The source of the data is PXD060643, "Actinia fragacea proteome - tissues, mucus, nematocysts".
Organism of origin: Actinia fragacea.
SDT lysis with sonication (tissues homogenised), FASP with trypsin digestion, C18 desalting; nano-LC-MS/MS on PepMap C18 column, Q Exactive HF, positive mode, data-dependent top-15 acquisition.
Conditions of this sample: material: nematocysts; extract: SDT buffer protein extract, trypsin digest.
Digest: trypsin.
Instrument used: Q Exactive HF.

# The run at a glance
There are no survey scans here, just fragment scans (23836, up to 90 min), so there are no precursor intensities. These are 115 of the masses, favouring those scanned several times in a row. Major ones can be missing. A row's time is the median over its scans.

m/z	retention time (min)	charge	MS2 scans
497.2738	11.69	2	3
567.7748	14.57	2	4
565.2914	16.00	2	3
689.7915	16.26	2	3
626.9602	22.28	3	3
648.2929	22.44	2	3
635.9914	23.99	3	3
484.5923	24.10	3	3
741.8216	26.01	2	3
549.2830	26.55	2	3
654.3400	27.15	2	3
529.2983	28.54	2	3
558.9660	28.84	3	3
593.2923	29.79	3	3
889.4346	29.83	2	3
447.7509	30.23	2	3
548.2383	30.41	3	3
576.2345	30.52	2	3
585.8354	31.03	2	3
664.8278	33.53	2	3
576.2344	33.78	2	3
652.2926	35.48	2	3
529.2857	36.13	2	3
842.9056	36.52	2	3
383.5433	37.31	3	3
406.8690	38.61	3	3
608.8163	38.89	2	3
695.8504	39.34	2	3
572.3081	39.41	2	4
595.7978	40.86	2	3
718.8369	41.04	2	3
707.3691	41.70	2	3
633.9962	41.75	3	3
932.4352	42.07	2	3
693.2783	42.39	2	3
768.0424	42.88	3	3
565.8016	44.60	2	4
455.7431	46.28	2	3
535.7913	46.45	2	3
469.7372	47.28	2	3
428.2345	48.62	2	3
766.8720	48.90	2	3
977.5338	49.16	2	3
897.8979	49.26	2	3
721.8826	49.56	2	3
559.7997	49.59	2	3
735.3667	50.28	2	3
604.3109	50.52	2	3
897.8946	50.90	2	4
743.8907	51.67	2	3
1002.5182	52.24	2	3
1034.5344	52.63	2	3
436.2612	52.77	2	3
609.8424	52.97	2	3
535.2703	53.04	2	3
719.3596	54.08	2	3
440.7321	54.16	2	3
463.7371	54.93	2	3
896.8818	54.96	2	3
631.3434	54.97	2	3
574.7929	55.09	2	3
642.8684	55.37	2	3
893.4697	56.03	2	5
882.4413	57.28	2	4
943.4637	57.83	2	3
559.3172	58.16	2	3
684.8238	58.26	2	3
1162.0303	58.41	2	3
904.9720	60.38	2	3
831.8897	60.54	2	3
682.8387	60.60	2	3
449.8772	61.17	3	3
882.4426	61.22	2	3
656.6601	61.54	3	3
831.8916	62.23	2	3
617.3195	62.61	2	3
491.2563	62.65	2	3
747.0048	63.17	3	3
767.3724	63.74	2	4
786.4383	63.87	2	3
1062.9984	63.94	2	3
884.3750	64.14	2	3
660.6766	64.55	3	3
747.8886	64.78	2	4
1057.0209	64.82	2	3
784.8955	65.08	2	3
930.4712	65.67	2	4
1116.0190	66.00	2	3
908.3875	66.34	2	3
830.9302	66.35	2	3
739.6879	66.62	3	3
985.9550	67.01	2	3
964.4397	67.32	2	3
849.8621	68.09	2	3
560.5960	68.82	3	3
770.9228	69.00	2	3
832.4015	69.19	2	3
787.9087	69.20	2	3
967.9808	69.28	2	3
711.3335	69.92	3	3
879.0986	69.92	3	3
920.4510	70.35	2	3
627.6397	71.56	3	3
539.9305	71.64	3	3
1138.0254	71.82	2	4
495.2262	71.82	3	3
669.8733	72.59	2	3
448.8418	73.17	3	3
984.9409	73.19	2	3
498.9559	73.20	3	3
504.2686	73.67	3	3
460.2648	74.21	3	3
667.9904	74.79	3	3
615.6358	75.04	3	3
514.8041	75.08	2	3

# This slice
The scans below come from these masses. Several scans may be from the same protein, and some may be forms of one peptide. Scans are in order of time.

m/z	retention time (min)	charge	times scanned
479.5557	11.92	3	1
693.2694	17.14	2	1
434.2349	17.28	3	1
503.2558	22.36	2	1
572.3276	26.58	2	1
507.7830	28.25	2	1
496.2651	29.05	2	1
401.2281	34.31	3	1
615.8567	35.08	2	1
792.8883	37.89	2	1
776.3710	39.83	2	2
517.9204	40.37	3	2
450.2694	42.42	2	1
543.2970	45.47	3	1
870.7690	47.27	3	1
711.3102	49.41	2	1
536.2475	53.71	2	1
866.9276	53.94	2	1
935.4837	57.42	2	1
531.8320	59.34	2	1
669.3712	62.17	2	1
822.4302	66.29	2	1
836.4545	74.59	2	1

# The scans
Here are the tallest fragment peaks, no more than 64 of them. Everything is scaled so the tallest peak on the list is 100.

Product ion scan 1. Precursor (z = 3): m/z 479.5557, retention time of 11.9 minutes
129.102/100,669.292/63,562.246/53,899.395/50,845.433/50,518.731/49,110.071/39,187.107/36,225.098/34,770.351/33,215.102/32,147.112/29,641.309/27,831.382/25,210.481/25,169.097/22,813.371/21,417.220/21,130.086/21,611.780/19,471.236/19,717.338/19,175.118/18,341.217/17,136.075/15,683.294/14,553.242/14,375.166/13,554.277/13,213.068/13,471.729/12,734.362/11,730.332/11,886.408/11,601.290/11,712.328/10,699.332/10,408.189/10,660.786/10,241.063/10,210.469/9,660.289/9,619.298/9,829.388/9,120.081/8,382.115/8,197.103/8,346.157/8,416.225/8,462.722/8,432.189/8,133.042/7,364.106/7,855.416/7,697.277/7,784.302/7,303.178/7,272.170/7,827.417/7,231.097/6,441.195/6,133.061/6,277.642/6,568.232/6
Labelled peaks: no assignments
Top candidate: no confident match

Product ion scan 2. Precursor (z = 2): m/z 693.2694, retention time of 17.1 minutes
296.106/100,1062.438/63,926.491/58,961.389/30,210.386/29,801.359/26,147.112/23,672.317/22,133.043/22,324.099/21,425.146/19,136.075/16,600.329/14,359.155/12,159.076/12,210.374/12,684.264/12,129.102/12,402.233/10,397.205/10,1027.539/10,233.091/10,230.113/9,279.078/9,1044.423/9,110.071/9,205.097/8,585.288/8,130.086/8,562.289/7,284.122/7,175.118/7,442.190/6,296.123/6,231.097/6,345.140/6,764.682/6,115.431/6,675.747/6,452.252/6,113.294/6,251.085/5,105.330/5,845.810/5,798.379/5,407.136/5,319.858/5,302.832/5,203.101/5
Labelled peaks: [(147.11, "y1 +K"), (397.21, "y3 +SY"), (585.29, "y5 +ST"), (672.32, "y6 +S"), (801.36, "y7 +E"), (961.39, "y8 +C(+57.02)"), (1062.44, "y9 +T"), (324.10, "b2 +C(+57.02)Y"), (425.15, "b3 +T"), (129.10, "y1-H2O"), (130.09, "y1-NH3"), (1044.42, "y9-H2O"), (407.14, "b3-H2O"), (133.04, "a1"), (296.11, "a2"), (684.26, "precursor-H2O(2+)"), (136.08, "imm(Y)")]
Top candidate: C(+57.02)YTC(+57.02)ESSTSYK (confident)
Likely also present: TGAETPGATPTPASK, 2+, precursor 693.35. Ions: b2 159.08, b3 230.11, b4 359.16, y4 402.23, y6 600.33, y10 926.49, y11 1027.54

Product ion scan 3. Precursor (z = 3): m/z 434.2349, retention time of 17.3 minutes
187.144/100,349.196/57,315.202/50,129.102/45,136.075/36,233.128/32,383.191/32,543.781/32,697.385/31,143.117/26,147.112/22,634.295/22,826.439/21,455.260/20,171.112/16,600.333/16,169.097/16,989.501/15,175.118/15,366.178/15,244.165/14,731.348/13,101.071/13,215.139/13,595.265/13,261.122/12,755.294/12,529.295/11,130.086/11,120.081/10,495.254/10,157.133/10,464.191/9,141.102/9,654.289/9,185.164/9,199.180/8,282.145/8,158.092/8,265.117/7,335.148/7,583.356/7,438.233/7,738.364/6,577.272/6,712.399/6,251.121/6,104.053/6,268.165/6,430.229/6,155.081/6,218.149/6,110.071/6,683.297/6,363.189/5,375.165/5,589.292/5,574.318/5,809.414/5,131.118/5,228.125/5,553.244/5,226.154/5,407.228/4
Labelled peaks: [(147.11, "y1 +K"), (244.17, "y2 +P"), (455.26, "y4 +PN"), (583.36, "y5 +K"), (712.40, "y6 +E"), (826.44, "y7 +N"), (989.50, "y8 +Y"), (495.25, "y8(2+)"), (543.78, "y9(2+) +P"), (215.14, "b2 +TL"), (589.29, "b5 +PYN"), (129.10, "y1-H2O"), (130.09, "y1-NH3"), (226.15, "y2-H2O"), (438.23, "y4-NH3"), (809.41, "y7-NH3"), (187.14, "a2"), (375.17, "internal PYN"), (136.08, "imm(Y)")]
Top candidate: TLPYNEKPNPK (confident)
Likely also present: VAPAVDPAK, 2+, precursor 434.25. Ions: b2 171.11, y2 218.15, b3 268.17, y3 315.20, y4 430.23, y5 529.30, y6 600.33, y7 697.39

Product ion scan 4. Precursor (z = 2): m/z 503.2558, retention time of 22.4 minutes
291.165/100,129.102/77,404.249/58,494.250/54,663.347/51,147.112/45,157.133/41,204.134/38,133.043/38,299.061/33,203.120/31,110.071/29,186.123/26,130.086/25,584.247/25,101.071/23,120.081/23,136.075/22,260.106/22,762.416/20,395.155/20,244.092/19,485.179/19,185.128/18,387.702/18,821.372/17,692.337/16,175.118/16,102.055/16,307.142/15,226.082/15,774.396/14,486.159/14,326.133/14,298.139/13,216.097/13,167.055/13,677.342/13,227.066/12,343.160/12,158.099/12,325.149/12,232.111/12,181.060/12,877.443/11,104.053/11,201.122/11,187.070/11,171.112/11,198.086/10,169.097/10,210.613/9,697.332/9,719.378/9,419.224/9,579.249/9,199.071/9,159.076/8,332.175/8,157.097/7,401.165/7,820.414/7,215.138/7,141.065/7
Labelled peaks: [(147.11, "y1 +K"), (204.13, "y2 +G"), (419.22, "y4 +SQ"), (579.25, "y5 +C(+57.02)"), (692.34, "y6 +L"), (821.37, "y7 +E"), (185.13, "b2 +AL"), (129.10, "y1-H2O"), (130.09, "y1-NH3"), (186.12, "y2-H2O"), (157.13, "a2"), (494.25, "precursor-H2O(2+)"), (101.07, "imm(Q)"), (102.06, "imm(E)"), (133.04, "imm(C(cam))")]
Top candidate: ALELC(+57.02)SQGK (fairly confident)

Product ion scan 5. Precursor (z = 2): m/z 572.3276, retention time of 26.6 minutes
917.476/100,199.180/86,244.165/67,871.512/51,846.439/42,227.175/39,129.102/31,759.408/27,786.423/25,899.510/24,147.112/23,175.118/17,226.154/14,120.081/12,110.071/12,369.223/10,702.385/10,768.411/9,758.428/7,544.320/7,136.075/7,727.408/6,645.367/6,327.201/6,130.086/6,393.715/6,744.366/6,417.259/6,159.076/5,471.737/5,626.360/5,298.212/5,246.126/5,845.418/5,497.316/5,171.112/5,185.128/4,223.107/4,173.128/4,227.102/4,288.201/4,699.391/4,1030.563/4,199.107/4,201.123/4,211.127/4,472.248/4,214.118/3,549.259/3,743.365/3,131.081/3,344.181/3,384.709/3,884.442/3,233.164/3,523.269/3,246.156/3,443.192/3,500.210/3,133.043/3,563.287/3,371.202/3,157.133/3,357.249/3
Labelled peaks: [(175.12, "y1 +R"), (288.20, "y2 +I"), (544.32, "y5 +ANA"), (645.37, "y6 +T"), (702.39, "y7 +G"), (759.41, "y8 +G"), (846.44, "y9 +S"), (917.48, "y10 +A"), (1030.56, "y11 +I"), (227.18, "b2 +LI"), (298.21, "b3 +A"), (371.20, "y8-H2O(2+)"), (199.18, "a2"), (131.08, "internal AS-CO"), (157.13, "internal IA-CO"), (159.08, "internal AS"), (185.13, "internal IA")]
Top candidate: LIASGGTANAIR (confident)

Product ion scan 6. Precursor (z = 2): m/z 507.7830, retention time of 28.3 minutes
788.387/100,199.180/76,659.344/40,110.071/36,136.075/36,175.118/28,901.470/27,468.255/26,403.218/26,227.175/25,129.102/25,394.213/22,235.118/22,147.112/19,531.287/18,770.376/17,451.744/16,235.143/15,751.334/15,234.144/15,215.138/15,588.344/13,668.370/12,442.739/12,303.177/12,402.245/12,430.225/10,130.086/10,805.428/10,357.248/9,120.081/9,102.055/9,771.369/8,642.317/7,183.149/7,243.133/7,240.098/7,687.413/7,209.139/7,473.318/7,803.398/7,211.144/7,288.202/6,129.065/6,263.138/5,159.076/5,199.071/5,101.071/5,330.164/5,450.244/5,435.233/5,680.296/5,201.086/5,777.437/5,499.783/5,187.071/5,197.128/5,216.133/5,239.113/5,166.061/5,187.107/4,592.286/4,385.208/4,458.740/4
Labelled peaks: [(175.12, "y1 +R"), (288.20, "y2 +L"), (402.25, "y3 +N"), (531.29, "y4 +E"), (659.34, "y5 +Q"), (788.39, "y6 +E"), (901.47, "y7 +L"), (227.18, "b2 +LL"), (642.32, "y5-NH3"), (770.38, "y6-H2O"), (199.18, "a2"), (101.07, "imm(Q)"), (102.06, "imm(E)")]
Top candidate: LLEQENLR (confident)

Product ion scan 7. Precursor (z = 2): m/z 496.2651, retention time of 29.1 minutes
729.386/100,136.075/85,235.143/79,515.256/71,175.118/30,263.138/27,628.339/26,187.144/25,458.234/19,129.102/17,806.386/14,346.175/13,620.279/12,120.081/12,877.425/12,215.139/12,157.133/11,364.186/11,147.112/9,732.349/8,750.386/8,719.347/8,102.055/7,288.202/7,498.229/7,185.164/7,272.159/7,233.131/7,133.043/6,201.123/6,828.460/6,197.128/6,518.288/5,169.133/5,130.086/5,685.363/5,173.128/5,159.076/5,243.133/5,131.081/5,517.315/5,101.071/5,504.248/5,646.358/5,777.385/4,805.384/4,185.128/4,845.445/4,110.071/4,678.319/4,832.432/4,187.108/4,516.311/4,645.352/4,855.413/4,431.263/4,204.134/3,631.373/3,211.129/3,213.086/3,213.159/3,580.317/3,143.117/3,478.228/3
Labelled peaks: [(175.12, "y1 +R"), (288.20, "y2 +I"), (729.39, "y6"), (828.46, "y7 +V"), (263.14, "b2 +YV"), (235.14, "a2"), (213.09, "internal DP"), (101.07, "imm(Q)"), (136.08, "imm(Y)")]
Top candidate: YVDPTQIR (leaning)

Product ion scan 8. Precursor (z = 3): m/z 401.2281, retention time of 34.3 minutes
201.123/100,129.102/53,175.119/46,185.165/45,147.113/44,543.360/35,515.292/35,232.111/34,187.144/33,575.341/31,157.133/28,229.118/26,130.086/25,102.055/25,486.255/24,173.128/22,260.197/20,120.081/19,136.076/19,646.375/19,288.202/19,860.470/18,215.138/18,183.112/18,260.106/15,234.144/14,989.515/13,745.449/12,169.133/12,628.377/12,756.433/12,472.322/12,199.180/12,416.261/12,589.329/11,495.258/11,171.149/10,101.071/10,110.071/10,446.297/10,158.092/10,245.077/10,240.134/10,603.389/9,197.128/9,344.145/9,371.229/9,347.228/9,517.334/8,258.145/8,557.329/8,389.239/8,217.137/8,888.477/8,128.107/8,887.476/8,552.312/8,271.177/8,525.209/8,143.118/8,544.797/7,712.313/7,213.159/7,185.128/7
Labelled peaks: [(147.11, "y1 +K"), (260.20, "y2 +L"), (389.24, "y3 +E"), (517.33, "y4 +K"), (646.38, "y5 +E"), (745.45, "y6 +V"), (860.47, "y7 +D"), (989.52, "y8 +E"), (495.26, "y8(2+)"), (544.80, "y9(2+) +V"), (213.16, "b2 +LV"), (129.10, "y1-H2O"), (130.09, "y1-NH3"), (371.23, "y3-H2O"), (486.26, "y8-H2O(2+)"), (185.17, "a2"), (344.15, "internal VED"), (102.06, "imm(E)")]
Top candidate: LVEDVEKELK (confident)

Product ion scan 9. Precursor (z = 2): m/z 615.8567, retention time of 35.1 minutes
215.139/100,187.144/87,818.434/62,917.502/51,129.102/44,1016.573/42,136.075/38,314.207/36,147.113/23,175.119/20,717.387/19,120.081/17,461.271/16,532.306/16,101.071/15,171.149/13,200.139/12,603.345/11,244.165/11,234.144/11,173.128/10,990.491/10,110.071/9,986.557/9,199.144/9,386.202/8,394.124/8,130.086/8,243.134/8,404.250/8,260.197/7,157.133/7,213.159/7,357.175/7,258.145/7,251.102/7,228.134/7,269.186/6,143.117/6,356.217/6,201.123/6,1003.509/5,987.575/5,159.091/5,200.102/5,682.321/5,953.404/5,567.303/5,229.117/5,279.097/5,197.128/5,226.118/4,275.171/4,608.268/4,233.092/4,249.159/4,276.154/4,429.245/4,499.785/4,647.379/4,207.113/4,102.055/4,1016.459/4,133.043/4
Labelled peaks: [(147.11, "y1 +K"), (234.14, "y2 +S"), (404.25, "y4 +GI"), (461.27, "y5 +G"), (532.31, "y6 +A"), (603.35, "y7 +A"), (717.39, "y8 +N"), (818.43, "y9 +T"), (917.50, "y10 +V"), (1016.57, "y11 +V"), (215.14, "b2 +TL"), (314.21, "b3 +V"), (129.10, "y1-H2O"), (130.09, "y1-NH3"), (258.15, "y6-NH3(2+)"), (499.79, "y11-H2O(2+)"), (197.13, "b2-H2O"), (187.14, "a2"), (171.15, "internal VV-CO"), (173.13, "internal VT-CO"), (199.14, "internal VV"), (200.10, "internal AAG"), (201.12, "internal VT"), (213.16, "internal LV"), (228.13, "internal GGI"), (386.20, "internal VTNA")]
Top candidate: TLVVTNAAGGISK (confident)

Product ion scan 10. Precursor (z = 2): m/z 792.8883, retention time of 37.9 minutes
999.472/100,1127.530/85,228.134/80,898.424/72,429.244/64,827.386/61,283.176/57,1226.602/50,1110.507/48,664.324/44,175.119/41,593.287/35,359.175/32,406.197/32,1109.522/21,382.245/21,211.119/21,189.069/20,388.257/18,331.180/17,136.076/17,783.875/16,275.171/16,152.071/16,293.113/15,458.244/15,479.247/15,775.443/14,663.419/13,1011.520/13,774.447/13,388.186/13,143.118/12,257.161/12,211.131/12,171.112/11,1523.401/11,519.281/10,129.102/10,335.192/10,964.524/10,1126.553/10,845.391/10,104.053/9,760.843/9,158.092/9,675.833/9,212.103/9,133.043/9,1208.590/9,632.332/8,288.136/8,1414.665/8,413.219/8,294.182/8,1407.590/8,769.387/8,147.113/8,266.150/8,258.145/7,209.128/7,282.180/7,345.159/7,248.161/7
Labelled peaks: [(147.11, "y1 +K"), (248.16, "y2 +T"), (335.19, "y3 +S"), (479.25, "y5 +GS"), (593.29, "y6 +N"), (664.32, "y7 +A"), (827.39, "y8 +Y"), (898.42, "y9 +A"), (999.47, "y10 +T"), (1127.53, "y11 +Q"), (1226.60, "y12 +V"), (1414.67, "y14 +GM"), (171.11, "b2 +GL"), (228.13, "b3 +G"), (359.18, "b4 +M"), (458.24, "b5 +V"), (129.10, "y1-H2O"), (1109.52, "y11-H2O"), (1110.51, "y11-NH3"), (1208.59, "y12-H2O"), (143.12, "a2"), (331.18, "a4"), (783.88, "precursor-H2O(2+)"), (189.07, "internal GM"), (288.14, "internal GMV"), (104.05, "imm(M)"), (136.08, "imm(Y)")]
Top candidate: GLGMVQTAYANGSSTK (confident)

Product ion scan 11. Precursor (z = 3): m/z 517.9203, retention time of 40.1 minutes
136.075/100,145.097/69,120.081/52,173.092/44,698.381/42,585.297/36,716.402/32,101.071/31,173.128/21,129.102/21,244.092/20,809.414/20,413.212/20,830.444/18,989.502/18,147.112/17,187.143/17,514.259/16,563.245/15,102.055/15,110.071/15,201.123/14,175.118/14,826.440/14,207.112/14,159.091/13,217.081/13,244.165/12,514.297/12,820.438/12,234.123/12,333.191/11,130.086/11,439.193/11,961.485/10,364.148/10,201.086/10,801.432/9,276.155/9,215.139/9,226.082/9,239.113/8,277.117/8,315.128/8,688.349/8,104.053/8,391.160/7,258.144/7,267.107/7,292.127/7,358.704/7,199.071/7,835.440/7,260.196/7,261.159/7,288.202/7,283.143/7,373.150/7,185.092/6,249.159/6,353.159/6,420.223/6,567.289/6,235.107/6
Labelled peaks: [(147.11, "y1 +K"), (276.16, "y2 +E"), (413.21, "y3 +H"), (207.11, "y3(2+)"), (514.26, "y4 +T"), (585.30, "y5 +A"), (698.38, "y6 +L"), (826.44, "y7 +Q"), (989.50, "y8 +Y"), (173.09, "b2 +TA"), (563.25, "b5 +ENF"), (129.10, "y1-H2O"), (130.09, "y1-NH3"), (258.14, "y2-H2O"), (567.29, "y5-H2O"), (809.41, "y7-NH3"), (145.10, "a2"), (201.09, "internal AE"), (226.08, "internal EN-H2O"), (239.11, "internal TH"), (244.09, "internal EN"), (267.11, "internal HE"), (292.13, "internal YQ"), (315.13, "internal AEN"), (373.15, "internal ENF-H2O"), (391.16, "internal ENF"), (439.19, "internal ATHE"), (101.07, "imm(Q)"), (102.06, "imm(E)"), (110.07, "imm(H)"), (120.08, "imm(F)"), (136.08, "imm(Y)")]
Top candidate: TAENFYQLATHEK (confident)

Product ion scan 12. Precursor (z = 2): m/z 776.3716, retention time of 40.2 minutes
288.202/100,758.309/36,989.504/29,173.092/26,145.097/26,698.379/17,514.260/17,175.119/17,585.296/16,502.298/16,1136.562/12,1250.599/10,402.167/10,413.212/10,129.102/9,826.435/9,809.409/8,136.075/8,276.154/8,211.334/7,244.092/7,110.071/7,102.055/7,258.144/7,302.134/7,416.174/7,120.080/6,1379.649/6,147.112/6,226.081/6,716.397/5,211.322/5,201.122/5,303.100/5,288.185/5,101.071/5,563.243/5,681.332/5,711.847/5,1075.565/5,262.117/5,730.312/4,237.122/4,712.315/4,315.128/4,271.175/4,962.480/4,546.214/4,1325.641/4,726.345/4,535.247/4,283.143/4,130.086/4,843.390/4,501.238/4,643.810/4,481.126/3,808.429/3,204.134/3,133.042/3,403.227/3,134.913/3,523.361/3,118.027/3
Same neutral mass as scan 11, in a different charge state and at about the same time. The peaks in common include that scan's y1, y2, y3, y4, y5, y6, y7 and y8.
Labelled peaks: [(147.11, "y1 +K"), (276.15, "y2 +E"), (413.21, "y3 +H"), (514.26, "y4 +T"), (585.30, "y5 +A"), (698.38, "y6 +L"), (826.44, "y7 +Q"), (989.50, "y8 +Y"), (1136.56, "y9 +F"), (1250.60, "y10 +N"), (1379.65, "y11 +E"), (173.09, "b2 +TA"), (302.13, "b3 +E"), (416.17, "b4 +N"), (563.24, "b5 +F"), (129.10, "y1-H2O"), (130.09, "y1-NH3"), (258.14, "y2-H2O"), (808.43, "y7-H2O"), (809.41, "y7-NH3"), (546.21, "b5-NH3"), (145.10, "a2"), (535.25, "a5"), (226.08, "internal EN-H2O"), (244.09, "internal EN"), (262.12, "internal NF"), (315.13, "internal AEN"), (101.07, "imm(Q)"), (102.06, "imm(E)"), (110.07, "imm(H)"), (120.08, "imm(F)"), (136.08, "imm(Y)")]
Top candidate: TAENFYQLATHEK (fairly confident)

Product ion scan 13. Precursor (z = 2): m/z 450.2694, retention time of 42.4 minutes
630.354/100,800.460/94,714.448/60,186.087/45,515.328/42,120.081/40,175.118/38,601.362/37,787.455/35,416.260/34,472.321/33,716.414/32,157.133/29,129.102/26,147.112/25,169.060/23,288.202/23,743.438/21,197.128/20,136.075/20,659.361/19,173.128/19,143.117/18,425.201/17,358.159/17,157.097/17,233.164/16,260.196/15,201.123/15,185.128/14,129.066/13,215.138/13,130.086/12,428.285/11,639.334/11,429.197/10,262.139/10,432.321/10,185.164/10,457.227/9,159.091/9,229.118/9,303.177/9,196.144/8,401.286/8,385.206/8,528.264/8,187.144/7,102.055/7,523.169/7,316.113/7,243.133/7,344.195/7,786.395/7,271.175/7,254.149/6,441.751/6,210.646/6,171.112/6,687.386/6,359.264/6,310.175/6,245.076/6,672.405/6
Labelled peaks: [(175.12, "y1 +R"), (303.18, "y2 +Q"), (416.26, "y3 +L"), (515.33, "y4 +V"), (630.35, "y5 +D"), (743.44, "y6 +I"), (800.46, "y7 +G"), (157.10, "b2 +VG"), (385.21, "b4 +ID"), (129.10, "a2"), (441.75, "precursor-NH3(2+)")]
Top candidate: VGIDVLQR (confident)

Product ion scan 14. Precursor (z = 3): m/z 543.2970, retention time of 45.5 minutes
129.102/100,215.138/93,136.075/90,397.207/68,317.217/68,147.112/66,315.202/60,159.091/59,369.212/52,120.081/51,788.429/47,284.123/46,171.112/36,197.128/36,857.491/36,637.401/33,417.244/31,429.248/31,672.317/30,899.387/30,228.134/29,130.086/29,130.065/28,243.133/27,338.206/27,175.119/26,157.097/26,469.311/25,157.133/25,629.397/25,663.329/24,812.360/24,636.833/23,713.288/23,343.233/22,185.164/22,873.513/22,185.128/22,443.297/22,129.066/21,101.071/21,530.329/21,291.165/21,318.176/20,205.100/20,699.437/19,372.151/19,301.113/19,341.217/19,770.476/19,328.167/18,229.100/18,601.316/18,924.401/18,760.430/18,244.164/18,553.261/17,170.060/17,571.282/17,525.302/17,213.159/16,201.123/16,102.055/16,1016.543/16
Labelled peaks: [(147.11, "y1 +K"), (315.20, "y3 +PA"), (443.30, "y4 +K"), (788.43, "y7 +DMV"), (1016.54, "y9 +DI"), (601.32, "y11(2+) +AN"), (636.83, "y12(2+) +A"), (243.13, "b2 +EI"), (129.10, "y1-H2O"), (130.09, "y1-NH3"), (201.12, "y2-NH3"), (338.21, "b3-H2O"), (102.06, "a1"), (215.14, "a2"), (301.11, "internal AND"), (372.15, "internal AAND")]
Top candidate: EIIAANDIDMVKPAK (confident)
Likely also present: VKDAEEVPMVLVGNK, 3+, precursor 543.30. Ions: y3 318.18, y4 417.24, y5 530.33, y6 629.40, b6 672.32, y8 857.49

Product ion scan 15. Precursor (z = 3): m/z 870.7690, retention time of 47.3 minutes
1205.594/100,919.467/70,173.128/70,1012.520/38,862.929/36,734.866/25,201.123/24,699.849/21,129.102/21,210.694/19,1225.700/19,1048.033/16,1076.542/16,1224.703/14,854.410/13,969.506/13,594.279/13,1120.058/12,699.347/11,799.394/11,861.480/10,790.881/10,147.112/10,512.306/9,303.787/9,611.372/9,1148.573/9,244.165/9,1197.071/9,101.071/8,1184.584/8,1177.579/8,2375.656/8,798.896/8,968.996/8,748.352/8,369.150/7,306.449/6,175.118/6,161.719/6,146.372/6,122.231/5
Labelled peaks: [(175.12, "y1 +R"), (748.35, "y5"), (594.28, "y10(2+)"), (699.35, "y12(2+) +PL"), (734.87, "y13(2+) +A"), (798.90, "y14(2+) +Q"), (862.93, "y15(2+) +Q"), (919.47, "y16(2+) +L"), (969.00, "y17(2+) +V"), (1012.52, "y18(2+) +S"), (1048.03, "y19(2+) +A"), (1076.54, "y20(2+) +G"), (1120.06, "y21(2+) +S"), (1148.57, "y22(2+) +G"), (1205.59, "y24(2+) +GG"), (201.12, "b2 +TV"), (854.41, "y15-NH3(2+)"), (1197.07, "y24-NH3(2+)"), (173.13, "a2"), (101.07, "imm(Q)"), (799.39, "y14(2+)+i"), (969.51, "y17(2+)+i")]
Top candidate: TVGGGSGASVLQQAPLPVAGDREC(+57.02)QR (fairly confident)

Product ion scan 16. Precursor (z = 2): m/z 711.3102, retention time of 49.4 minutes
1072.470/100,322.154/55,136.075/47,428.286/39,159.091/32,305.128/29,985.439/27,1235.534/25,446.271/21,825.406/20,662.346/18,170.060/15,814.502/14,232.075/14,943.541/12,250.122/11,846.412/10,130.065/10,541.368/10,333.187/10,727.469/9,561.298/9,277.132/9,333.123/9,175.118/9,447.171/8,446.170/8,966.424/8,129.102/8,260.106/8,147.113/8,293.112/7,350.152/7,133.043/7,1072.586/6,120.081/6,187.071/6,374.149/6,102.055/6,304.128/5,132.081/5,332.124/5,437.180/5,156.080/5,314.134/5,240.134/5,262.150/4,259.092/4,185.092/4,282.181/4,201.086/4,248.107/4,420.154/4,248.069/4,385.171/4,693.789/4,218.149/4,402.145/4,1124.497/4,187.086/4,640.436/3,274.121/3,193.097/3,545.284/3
Labelled peaks: [(175.12, "y1 +R"), (262.15, "y2 +S"), (333.19, "y3 +A"), (446.27, "y4 +L"), (561.30, "y5 +D"), (662.35, "y6 +T"), (825.41, "y7 +Y"), (985.44, "y8 +C(+57.02)"), (1072.47, "y9 +S"), (1235.53, "y10 +Y"), (350.15, "b2 +WY"), (437.18, "b3 +S"), (322.15, "a2"), (248.07, "internal SC(+57.02)"), (133.04, "imm(C(cam))"), (136.08, "imm(Y)"), (159.09, "imm(W)")]
Top candidate: WYSC(+57.02)YTDLASR (confident)

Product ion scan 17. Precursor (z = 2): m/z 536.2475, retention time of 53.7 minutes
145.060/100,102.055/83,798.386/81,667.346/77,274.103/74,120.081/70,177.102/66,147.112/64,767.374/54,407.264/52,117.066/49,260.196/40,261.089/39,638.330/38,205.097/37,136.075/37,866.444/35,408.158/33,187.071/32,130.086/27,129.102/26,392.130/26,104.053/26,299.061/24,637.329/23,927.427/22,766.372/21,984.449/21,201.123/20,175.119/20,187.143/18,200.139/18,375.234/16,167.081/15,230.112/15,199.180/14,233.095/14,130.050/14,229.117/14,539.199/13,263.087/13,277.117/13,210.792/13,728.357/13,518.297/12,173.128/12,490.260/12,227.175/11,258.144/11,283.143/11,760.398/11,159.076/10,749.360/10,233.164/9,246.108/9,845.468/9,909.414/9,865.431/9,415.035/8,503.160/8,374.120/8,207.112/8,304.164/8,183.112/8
Labelled peaks: [(147.11, "y1 +K"), (260.20, "y2 +L"), (407.26, "y3 +F"), (667.35, "y5 +ME"), (798.39, "y6 +M"), (927.43, "y7 +E"), (984.45, "y8 +G"), (145.06, "b2 +SG"), (274.10, "b3 +E"), (129.10, "y1-H2O"), (130.09, "y1-NH3"), (518.30, "y4-H2O"), (909.41, "y7-H2O"), (117.07, "a2"), (246.11, "a3"), (159.08, "internal GE-CO"), (187.07, "internal GE"), (233.10, "internal EM-CO"), (261.09, "internal EM"), (263.09, "internal MM"), (277.12, "internal EF"), (374.12, "internal EMM-H2O"), (392.13, "internal EMM"), (408.16, "internal MEF"), (539.20, "internal MMEF"), (102.06, "imm(E)"), (104.05, "imm(M)"), (120.08, "imm(F)")]
Top candidate: SGEMMEFLK (confident)
Likely also present: GFVEFDVTR, 2+, precursor 535.27. Ions: y1 175.12, b2 205.10, b3 304.16, y3 375.23, y4 490.26, y5 637.33, y6 766.37

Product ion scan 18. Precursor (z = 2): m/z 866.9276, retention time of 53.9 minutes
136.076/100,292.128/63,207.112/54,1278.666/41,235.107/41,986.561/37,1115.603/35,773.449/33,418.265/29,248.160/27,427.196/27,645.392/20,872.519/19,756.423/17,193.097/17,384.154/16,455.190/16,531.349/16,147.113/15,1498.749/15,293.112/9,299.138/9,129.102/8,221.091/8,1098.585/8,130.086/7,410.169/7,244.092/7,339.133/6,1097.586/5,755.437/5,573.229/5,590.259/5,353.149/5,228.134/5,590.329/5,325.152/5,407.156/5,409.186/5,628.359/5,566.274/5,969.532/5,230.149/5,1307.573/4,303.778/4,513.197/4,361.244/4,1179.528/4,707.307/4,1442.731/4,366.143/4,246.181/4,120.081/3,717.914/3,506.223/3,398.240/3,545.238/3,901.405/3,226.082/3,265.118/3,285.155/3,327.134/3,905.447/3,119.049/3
Labelled peaks: [(147.11, "y1 +K"), (248.16, "y2 +T"), (361.24, "y3 +I"), (418.27, "y4 +G"), (531.35, "y5 +L"), (645.39, "y6 +N"), (773.45, "y7 +Q"), (872.52, "y8 +V"), (986.56, "y9 +N"), (1115.60, "y10 +E"), (1278.67, "y11 +Y"), (1498.75, "y13 +GY"), (235.11, "b2 +AY"), (292.13, "b3 +G"), (455.19, "b4 +Y"), (129.10, "y1-H2O"), (130.09, "y1-NH3"), (230.15, "y2-H2O"), (628.36, "y6-NH3"), (755.44, "y7-H2O"), (756.42, "y7-NH3"), (969.53, "y9-NH3"), (1097.59, "y10-H2O"), (1098.59, "y10-NH3"), (207.11, "a2"), (427.20, "a4"), (193.10, "internal YG-CO"), (221.09, "internal YG"), (226.08, "internal EN-H2O"), (228.13, "internal VQ"), (244.09, "internal EN"), (265.12, "internal YE-CO"), (285.16, "internal NLG"), (293.11, "internal YE"), (299.14, "internal YY-CO"), (327.13, "internal YY"), (384.15, "internal YGY"), (398.24, "internal NLGI"), (407.16, "internal YEN"), (506.22, "internal YENV"), (513.20, "internal GYYE"), (136.08, "imm(Y)")]
Top candidate: AYGYYENVQNLGITK (confident)

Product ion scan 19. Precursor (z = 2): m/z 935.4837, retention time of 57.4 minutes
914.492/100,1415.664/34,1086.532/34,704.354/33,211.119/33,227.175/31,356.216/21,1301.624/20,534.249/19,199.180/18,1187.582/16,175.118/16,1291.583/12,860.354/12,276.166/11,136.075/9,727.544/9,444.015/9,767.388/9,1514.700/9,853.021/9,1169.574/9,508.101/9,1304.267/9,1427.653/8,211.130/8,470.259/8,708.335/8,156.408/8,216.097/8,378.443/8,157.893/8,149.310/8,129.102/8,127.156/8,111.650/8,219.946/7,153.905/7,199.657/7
Labelled peaks: [(175.12, "y1 +R"), (276.17, "y2 +T"), (534.25, "y4 +EE"), (704.35, "y6 +GL"), (914.49, "y8 +PI"), (1086.53, "y10 +GD"), (1187.58, "y11 +T"), (1301.62, "y12 +N"), (1415.66, "y13 +N"), (708.34, "y13(2+)"), (227.18, "b2 +LL"), (356.22, "b3 +E"), (1169.57, "y11-H2O"), (767.39, "b7-NH3"), (199.18, "a2"), (216.10, "internal NT")]
Top candidate: LLEVNNTGDPIGLEETR (confident)

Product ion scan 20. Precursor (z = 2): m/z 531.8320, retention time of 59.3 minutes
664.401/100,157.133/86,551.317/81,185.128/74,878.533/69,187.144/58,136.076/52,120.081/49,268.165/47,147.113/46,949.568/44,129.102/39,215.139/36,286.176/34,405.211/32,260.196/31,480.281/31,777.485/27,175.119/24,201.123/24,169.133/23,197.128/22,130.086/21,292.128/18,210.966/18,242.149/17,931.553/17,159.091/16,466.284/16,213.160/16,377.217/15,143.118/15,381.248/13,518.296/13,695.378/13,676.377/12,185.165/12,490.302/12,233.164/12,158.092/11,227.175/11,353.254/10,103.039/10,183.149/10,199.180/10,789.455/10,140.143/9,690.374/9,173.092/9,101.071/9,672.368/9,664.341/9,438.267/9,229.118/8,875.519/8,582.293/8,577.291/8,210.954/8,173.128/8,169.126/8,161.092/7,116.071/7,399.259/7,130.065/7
Labelled peaks: [(147.11, "y1 +K"), (260.20, "y2 +L"), (480.28, "y4 +GY"), (551.32, "y5 +A"), (664.40, "y6 +I"), (777.49, "y7 +L"), (878.53, "y8 +T"), (949.57, "y9 +A"), (185.13, "b2 +IA"), (286.18, "b3 +T"), (399.26, "b4 +L"), (129.10, "y1-H2O"), (130.09, "y1-NH3"), (931.55, "y9-H2O"), (466.28, "y9-H2O(2+)"), (268.17, "b3-H2O"), (381.25, "b4-H2O"), (157.13, "a2"), (173.09, "internal AT"), (187.14, "internal TL-CO"), (197.13, "internal TL-H2O"), (199.18, "internal LI-CO"), (215.14, "internal TL"), (227.18, "internal LI"), (242.15, "internal IAG"), (292.13, "internal AGY"), (405.21, "internal IAGY"), (136.08, "imm(Y)")]
Top candidate: IATLIAGYLK (confident)

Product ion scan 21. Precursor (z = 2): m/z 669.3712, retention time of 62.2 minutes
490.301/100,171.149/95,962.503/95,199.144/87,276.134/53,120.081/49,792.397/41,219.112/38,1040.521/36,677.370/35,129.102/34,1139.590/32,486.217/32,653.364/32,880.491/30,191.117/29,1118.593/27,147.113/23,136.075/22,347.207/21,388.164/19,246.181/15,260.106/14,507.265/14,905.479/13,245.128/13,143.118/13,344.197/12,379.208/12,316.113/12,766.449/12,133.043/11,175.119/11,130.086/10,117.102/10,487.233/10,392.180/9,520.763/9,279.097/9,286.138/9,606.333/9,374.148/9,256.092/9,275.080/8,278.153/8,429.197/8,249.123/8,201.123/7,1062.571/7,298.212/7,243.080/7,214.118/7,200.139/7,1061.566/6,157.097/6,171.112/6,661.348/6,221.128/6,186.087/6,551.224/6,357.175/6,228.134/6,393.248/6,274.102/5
Labelled peaks: [(147.11, "y1 +K"), (246.18, "y2 +V"), (393.25, "y3 +F"), (490.30, "y4 +P"), (653.36, "y5 +Y"), (766.45, "y6 +L"), (880.49, "y7 +N"), (1040.52, "y8 +C(+57.02)"), (520.76, "y8(2+)"), (1139.59, "y9 +V"), (199.14, "b2 +VV"), (298.21, "b3 +V"), (129.10, "y1-H2O"), (130.09, "y1-NH3"), (171.15, "a2"), (200.14, "internal NL-CO"), (228.13, "internal NL"), (245.13, "internal PF"), (260.11, "internal VC(+57.02)"), (275.08, "internal C(+57.02)N"), (344.20, "internal PFV"), (374.15, "internal VC(+57.02)N"), (388.16, "internal C(+57.02)NL"), (487.23, "internal VC(+57.02)NL"), (551.22, "internal C(+57.02)NLY"), (120.08, "imm(F)"), (133.04, "imm(C(cam))"), (136.08, "imm(Y)")]
Top candidate: VVVC(+57.02)NLYPFVK (confident)

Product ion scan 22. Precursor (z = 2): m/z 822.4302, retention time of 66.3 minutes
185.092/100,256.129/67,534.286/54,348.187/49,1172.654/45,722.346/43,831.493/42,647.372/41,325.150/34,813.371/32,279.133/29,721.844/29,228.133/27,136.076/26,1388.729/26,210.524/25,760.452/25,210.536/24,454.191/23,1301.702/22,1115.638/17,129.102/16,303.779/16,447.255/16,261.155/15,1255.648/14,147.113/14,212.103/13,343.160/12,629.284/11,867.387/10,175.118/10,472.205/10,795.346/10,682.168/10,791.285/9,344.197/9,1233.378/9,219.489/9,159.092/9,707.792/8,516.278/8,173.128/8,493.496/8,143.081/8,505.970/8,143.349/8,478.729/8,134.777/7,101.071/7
Labelled peaks: [(147.11, "y1 +K"), (261.16, "y2 +N"), (348.19, "y3 +S"), (447.26, "y4 +V"), (534.29, "y5 +S"), (647.37, "y6 +L"), (760.45, "y7 +L"), (831.49, "y8 +A"), (1115.64, "y11 +GNL"), (1172.65, "y12 +G"), (1301.70, "y13 +E"), (1388.73, "y14 +S"), (185.09, "b2 +(+42.01)-AA"), (256.13, "b3 +A"), (343.16, "b4 +S"), (472.21, "b5 +E"), (813.37, "b9"), (129.10, "y1-H2O"), (516.28, "y5-H2O"), (325.15, "b4-H2O"), (454.19, "b5-H2O"), (867.39, "b10-NH3"), (228.13, "a3"), (143.08, "internal AA")]
Top candidate: (+42.01)-AAASEGGNLALLSVSNK (confident)

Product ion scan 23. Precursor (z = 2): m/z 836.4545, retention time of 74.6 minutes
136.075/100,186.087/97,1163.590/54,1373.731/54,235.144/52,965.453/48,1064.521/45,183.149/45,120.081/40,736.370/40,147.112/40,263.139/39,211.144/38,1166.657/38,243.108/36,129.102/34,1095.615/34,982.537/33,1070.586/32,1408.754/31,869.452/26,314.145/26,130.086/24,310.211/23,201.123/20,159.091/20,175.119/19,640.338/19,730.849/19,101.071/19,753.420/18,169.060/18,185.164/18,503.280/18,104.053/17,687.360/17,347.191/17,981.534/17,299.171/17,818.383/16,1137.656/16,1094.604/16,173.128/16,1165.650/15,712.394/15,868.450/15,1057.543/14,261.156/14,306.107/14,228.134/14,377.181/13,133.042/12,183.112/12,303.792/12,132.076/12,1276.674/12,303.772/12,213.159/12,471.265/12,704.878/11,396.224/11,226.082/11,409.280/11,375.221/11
Labelled peaks: [(147.11, "y1 +K"), (375.22, "y3 +VE"), (818.38, "y7"), (965.45, "y8 +F"), (1064.52, "y9 +V"), (1163.59, "y10 +V"), (1276.67, "y11 +I"), (1373.73, "y12 +P"), (687.36, "y12(2+)"), (186.09, "b2 +GQ"), (299.17, "b3 +L"), (396.22, "b4 +P"), (129.10, "y1-H2O"), (130.09, "y1-NH3"), (169.06, "b2-NH3"), (310.21, "internal PIV"), (409.28, "internal PIVV"), (101.07, "imm(Q)"), (120.08, "imm(F)")]
Top candidate: GQLPIVVFNDDVVEK (confident)

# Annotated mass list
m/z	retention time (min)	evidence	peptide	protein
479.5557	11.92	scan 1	unknown	-
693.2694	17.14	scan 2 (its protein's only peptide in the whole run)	C(+57.02)YTC(+57.02)ESSTSYK	Scavenger receptor cysteine-rich domain superfamily protein-like (A0A6P8HQ82) (rests on one peptide)
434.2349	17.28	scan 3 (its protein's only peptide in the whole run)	TLPYNEKPNPK	Maestro heat-like repeat-containing protein family member 1 (A0A6P8J5D3) (rests on one peptide)
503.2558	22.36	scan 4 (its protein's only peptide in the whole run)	ALELC(+57.02)SQGK	Quinone oxidoreductase-like protein 2 homolog (A0A6P8HU21) (rests on one peptide)
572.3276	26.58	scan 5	LIASGGTANAIR	Bifunctional purine biosynthesis protein ATIC (A0A6P8ITK9)
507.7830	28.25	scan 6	LLEQENLR	Sodium/calcium exchanger 1-like (A0A6P8IEH8)
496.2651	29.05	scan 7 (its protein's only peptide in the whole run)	YVDPTQIR (uncertain)	Cyclic GMP-AMP synthase-like (A0A6P8HT74), if the peptide is right (rests on one peptide)
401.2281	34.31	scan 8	LVEDVEKELK	Dynamin-related protein DNM1-like (A0A6P8I472)
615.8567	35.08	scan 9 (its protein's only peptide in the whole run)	TLVVTNAAGGISK	Purine nucleoside phosphorylase (A0A6P8H7X1) (rests on one peptide)
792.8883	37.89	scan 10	GLGMVQTAYANGSSTK	Phosphoacetylglucosamine mutase (A0A6P8HDY1)
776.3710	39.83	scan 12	TAENFYQLATHEK	Peptidyl-prolyl cis-trans isomerase (A0A6P8HAF1)
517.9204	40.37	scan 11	TAENFYQLATHEK	Peptidyl-prolyl cis-trans isomerase (A0A6P8HAF1)
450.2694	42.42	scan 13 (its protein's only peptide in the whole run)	VGIDVLQR	Eukaryotic translation initiation factor 3 subunit F (A0A6P8IJ43) (rests on one peptide)
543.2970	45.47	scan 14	EIIAANDIDMVKPAK	Phosphoacetylglucosamine mutase (A0A6P8HDY1)
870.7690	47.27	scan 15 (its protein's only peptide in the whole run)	TVGGGSGASVLQQAPLPVAGDREC(+57.02)QR	Chymotrypsinogen B-like (A0A6P8J8U4) (rests on one peptide)
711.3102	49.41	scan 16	WYSC(+57.02)YTDLASR	Phosphoacetylglucosamine mutase (A0A6P8HDY1)
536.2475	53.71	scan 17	SGEMMEFLK	Dynamin-related protein DNM1-like (A0A6P8I472)
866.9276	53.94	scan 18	AYGYYENVQNLGITK	Uncharacterized protein LOC116290565 (A0A6P8HLJ6)
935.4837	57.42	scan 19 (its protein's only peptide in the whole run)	LLEVNNTGDPIGLEETR	Golgi-specific brefeldin A-resistance guanine nucleotide exchange factor 1-like (A0A6P8HXZ2) (rests on one peptide)
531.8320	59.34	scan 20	IATLIAGYLK	Phosphoacetylglucosamine mutase (A0A6P8HDY1)
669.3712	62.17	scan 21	VVVC(+57.02)NLYPFVK	Bifunctional purine biosynthesis protein ATIC (A0A6P8ITK9)
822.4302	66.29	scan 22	(+42.01)-AAASEGGNLALLSVSNK	Bifunctional purine biosynthesis protein ATIC (A0A6P8ITK9)
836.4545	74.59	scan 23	GQLPIVVFNDDVVEK	Phosphoacetylglucosamine mutase (A0A6P8HDY1)

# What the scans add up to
- Scans 5, 21 and 22: 3 peptides of Bifunctional purine biosynthesis protein ATIC (LOC116304669, A0A6P8ITK9, Actinia tenebrosa). These scans cover residues 2-18, 35-46 and 102-112 of its 597 residues.
- Scans 8 and 17: 2 peptides of Dynamin-related protein DNM1-like (LOC116298052, A0A6P8I472, Actinia tenebrosa). These scans cover residues 474-483 and 655-663 of its 708 residues.
- Scans 10, 14, 16, 20 and 23: 5 peptides of Phosphoacetylglucosamine mutase (LOC116291593, A0A6P8HDY1, Actinia tenebrosa). These scans cover residues 108-122, 228-242, 299-308, 321-336 and 442-452 of its 541 residues.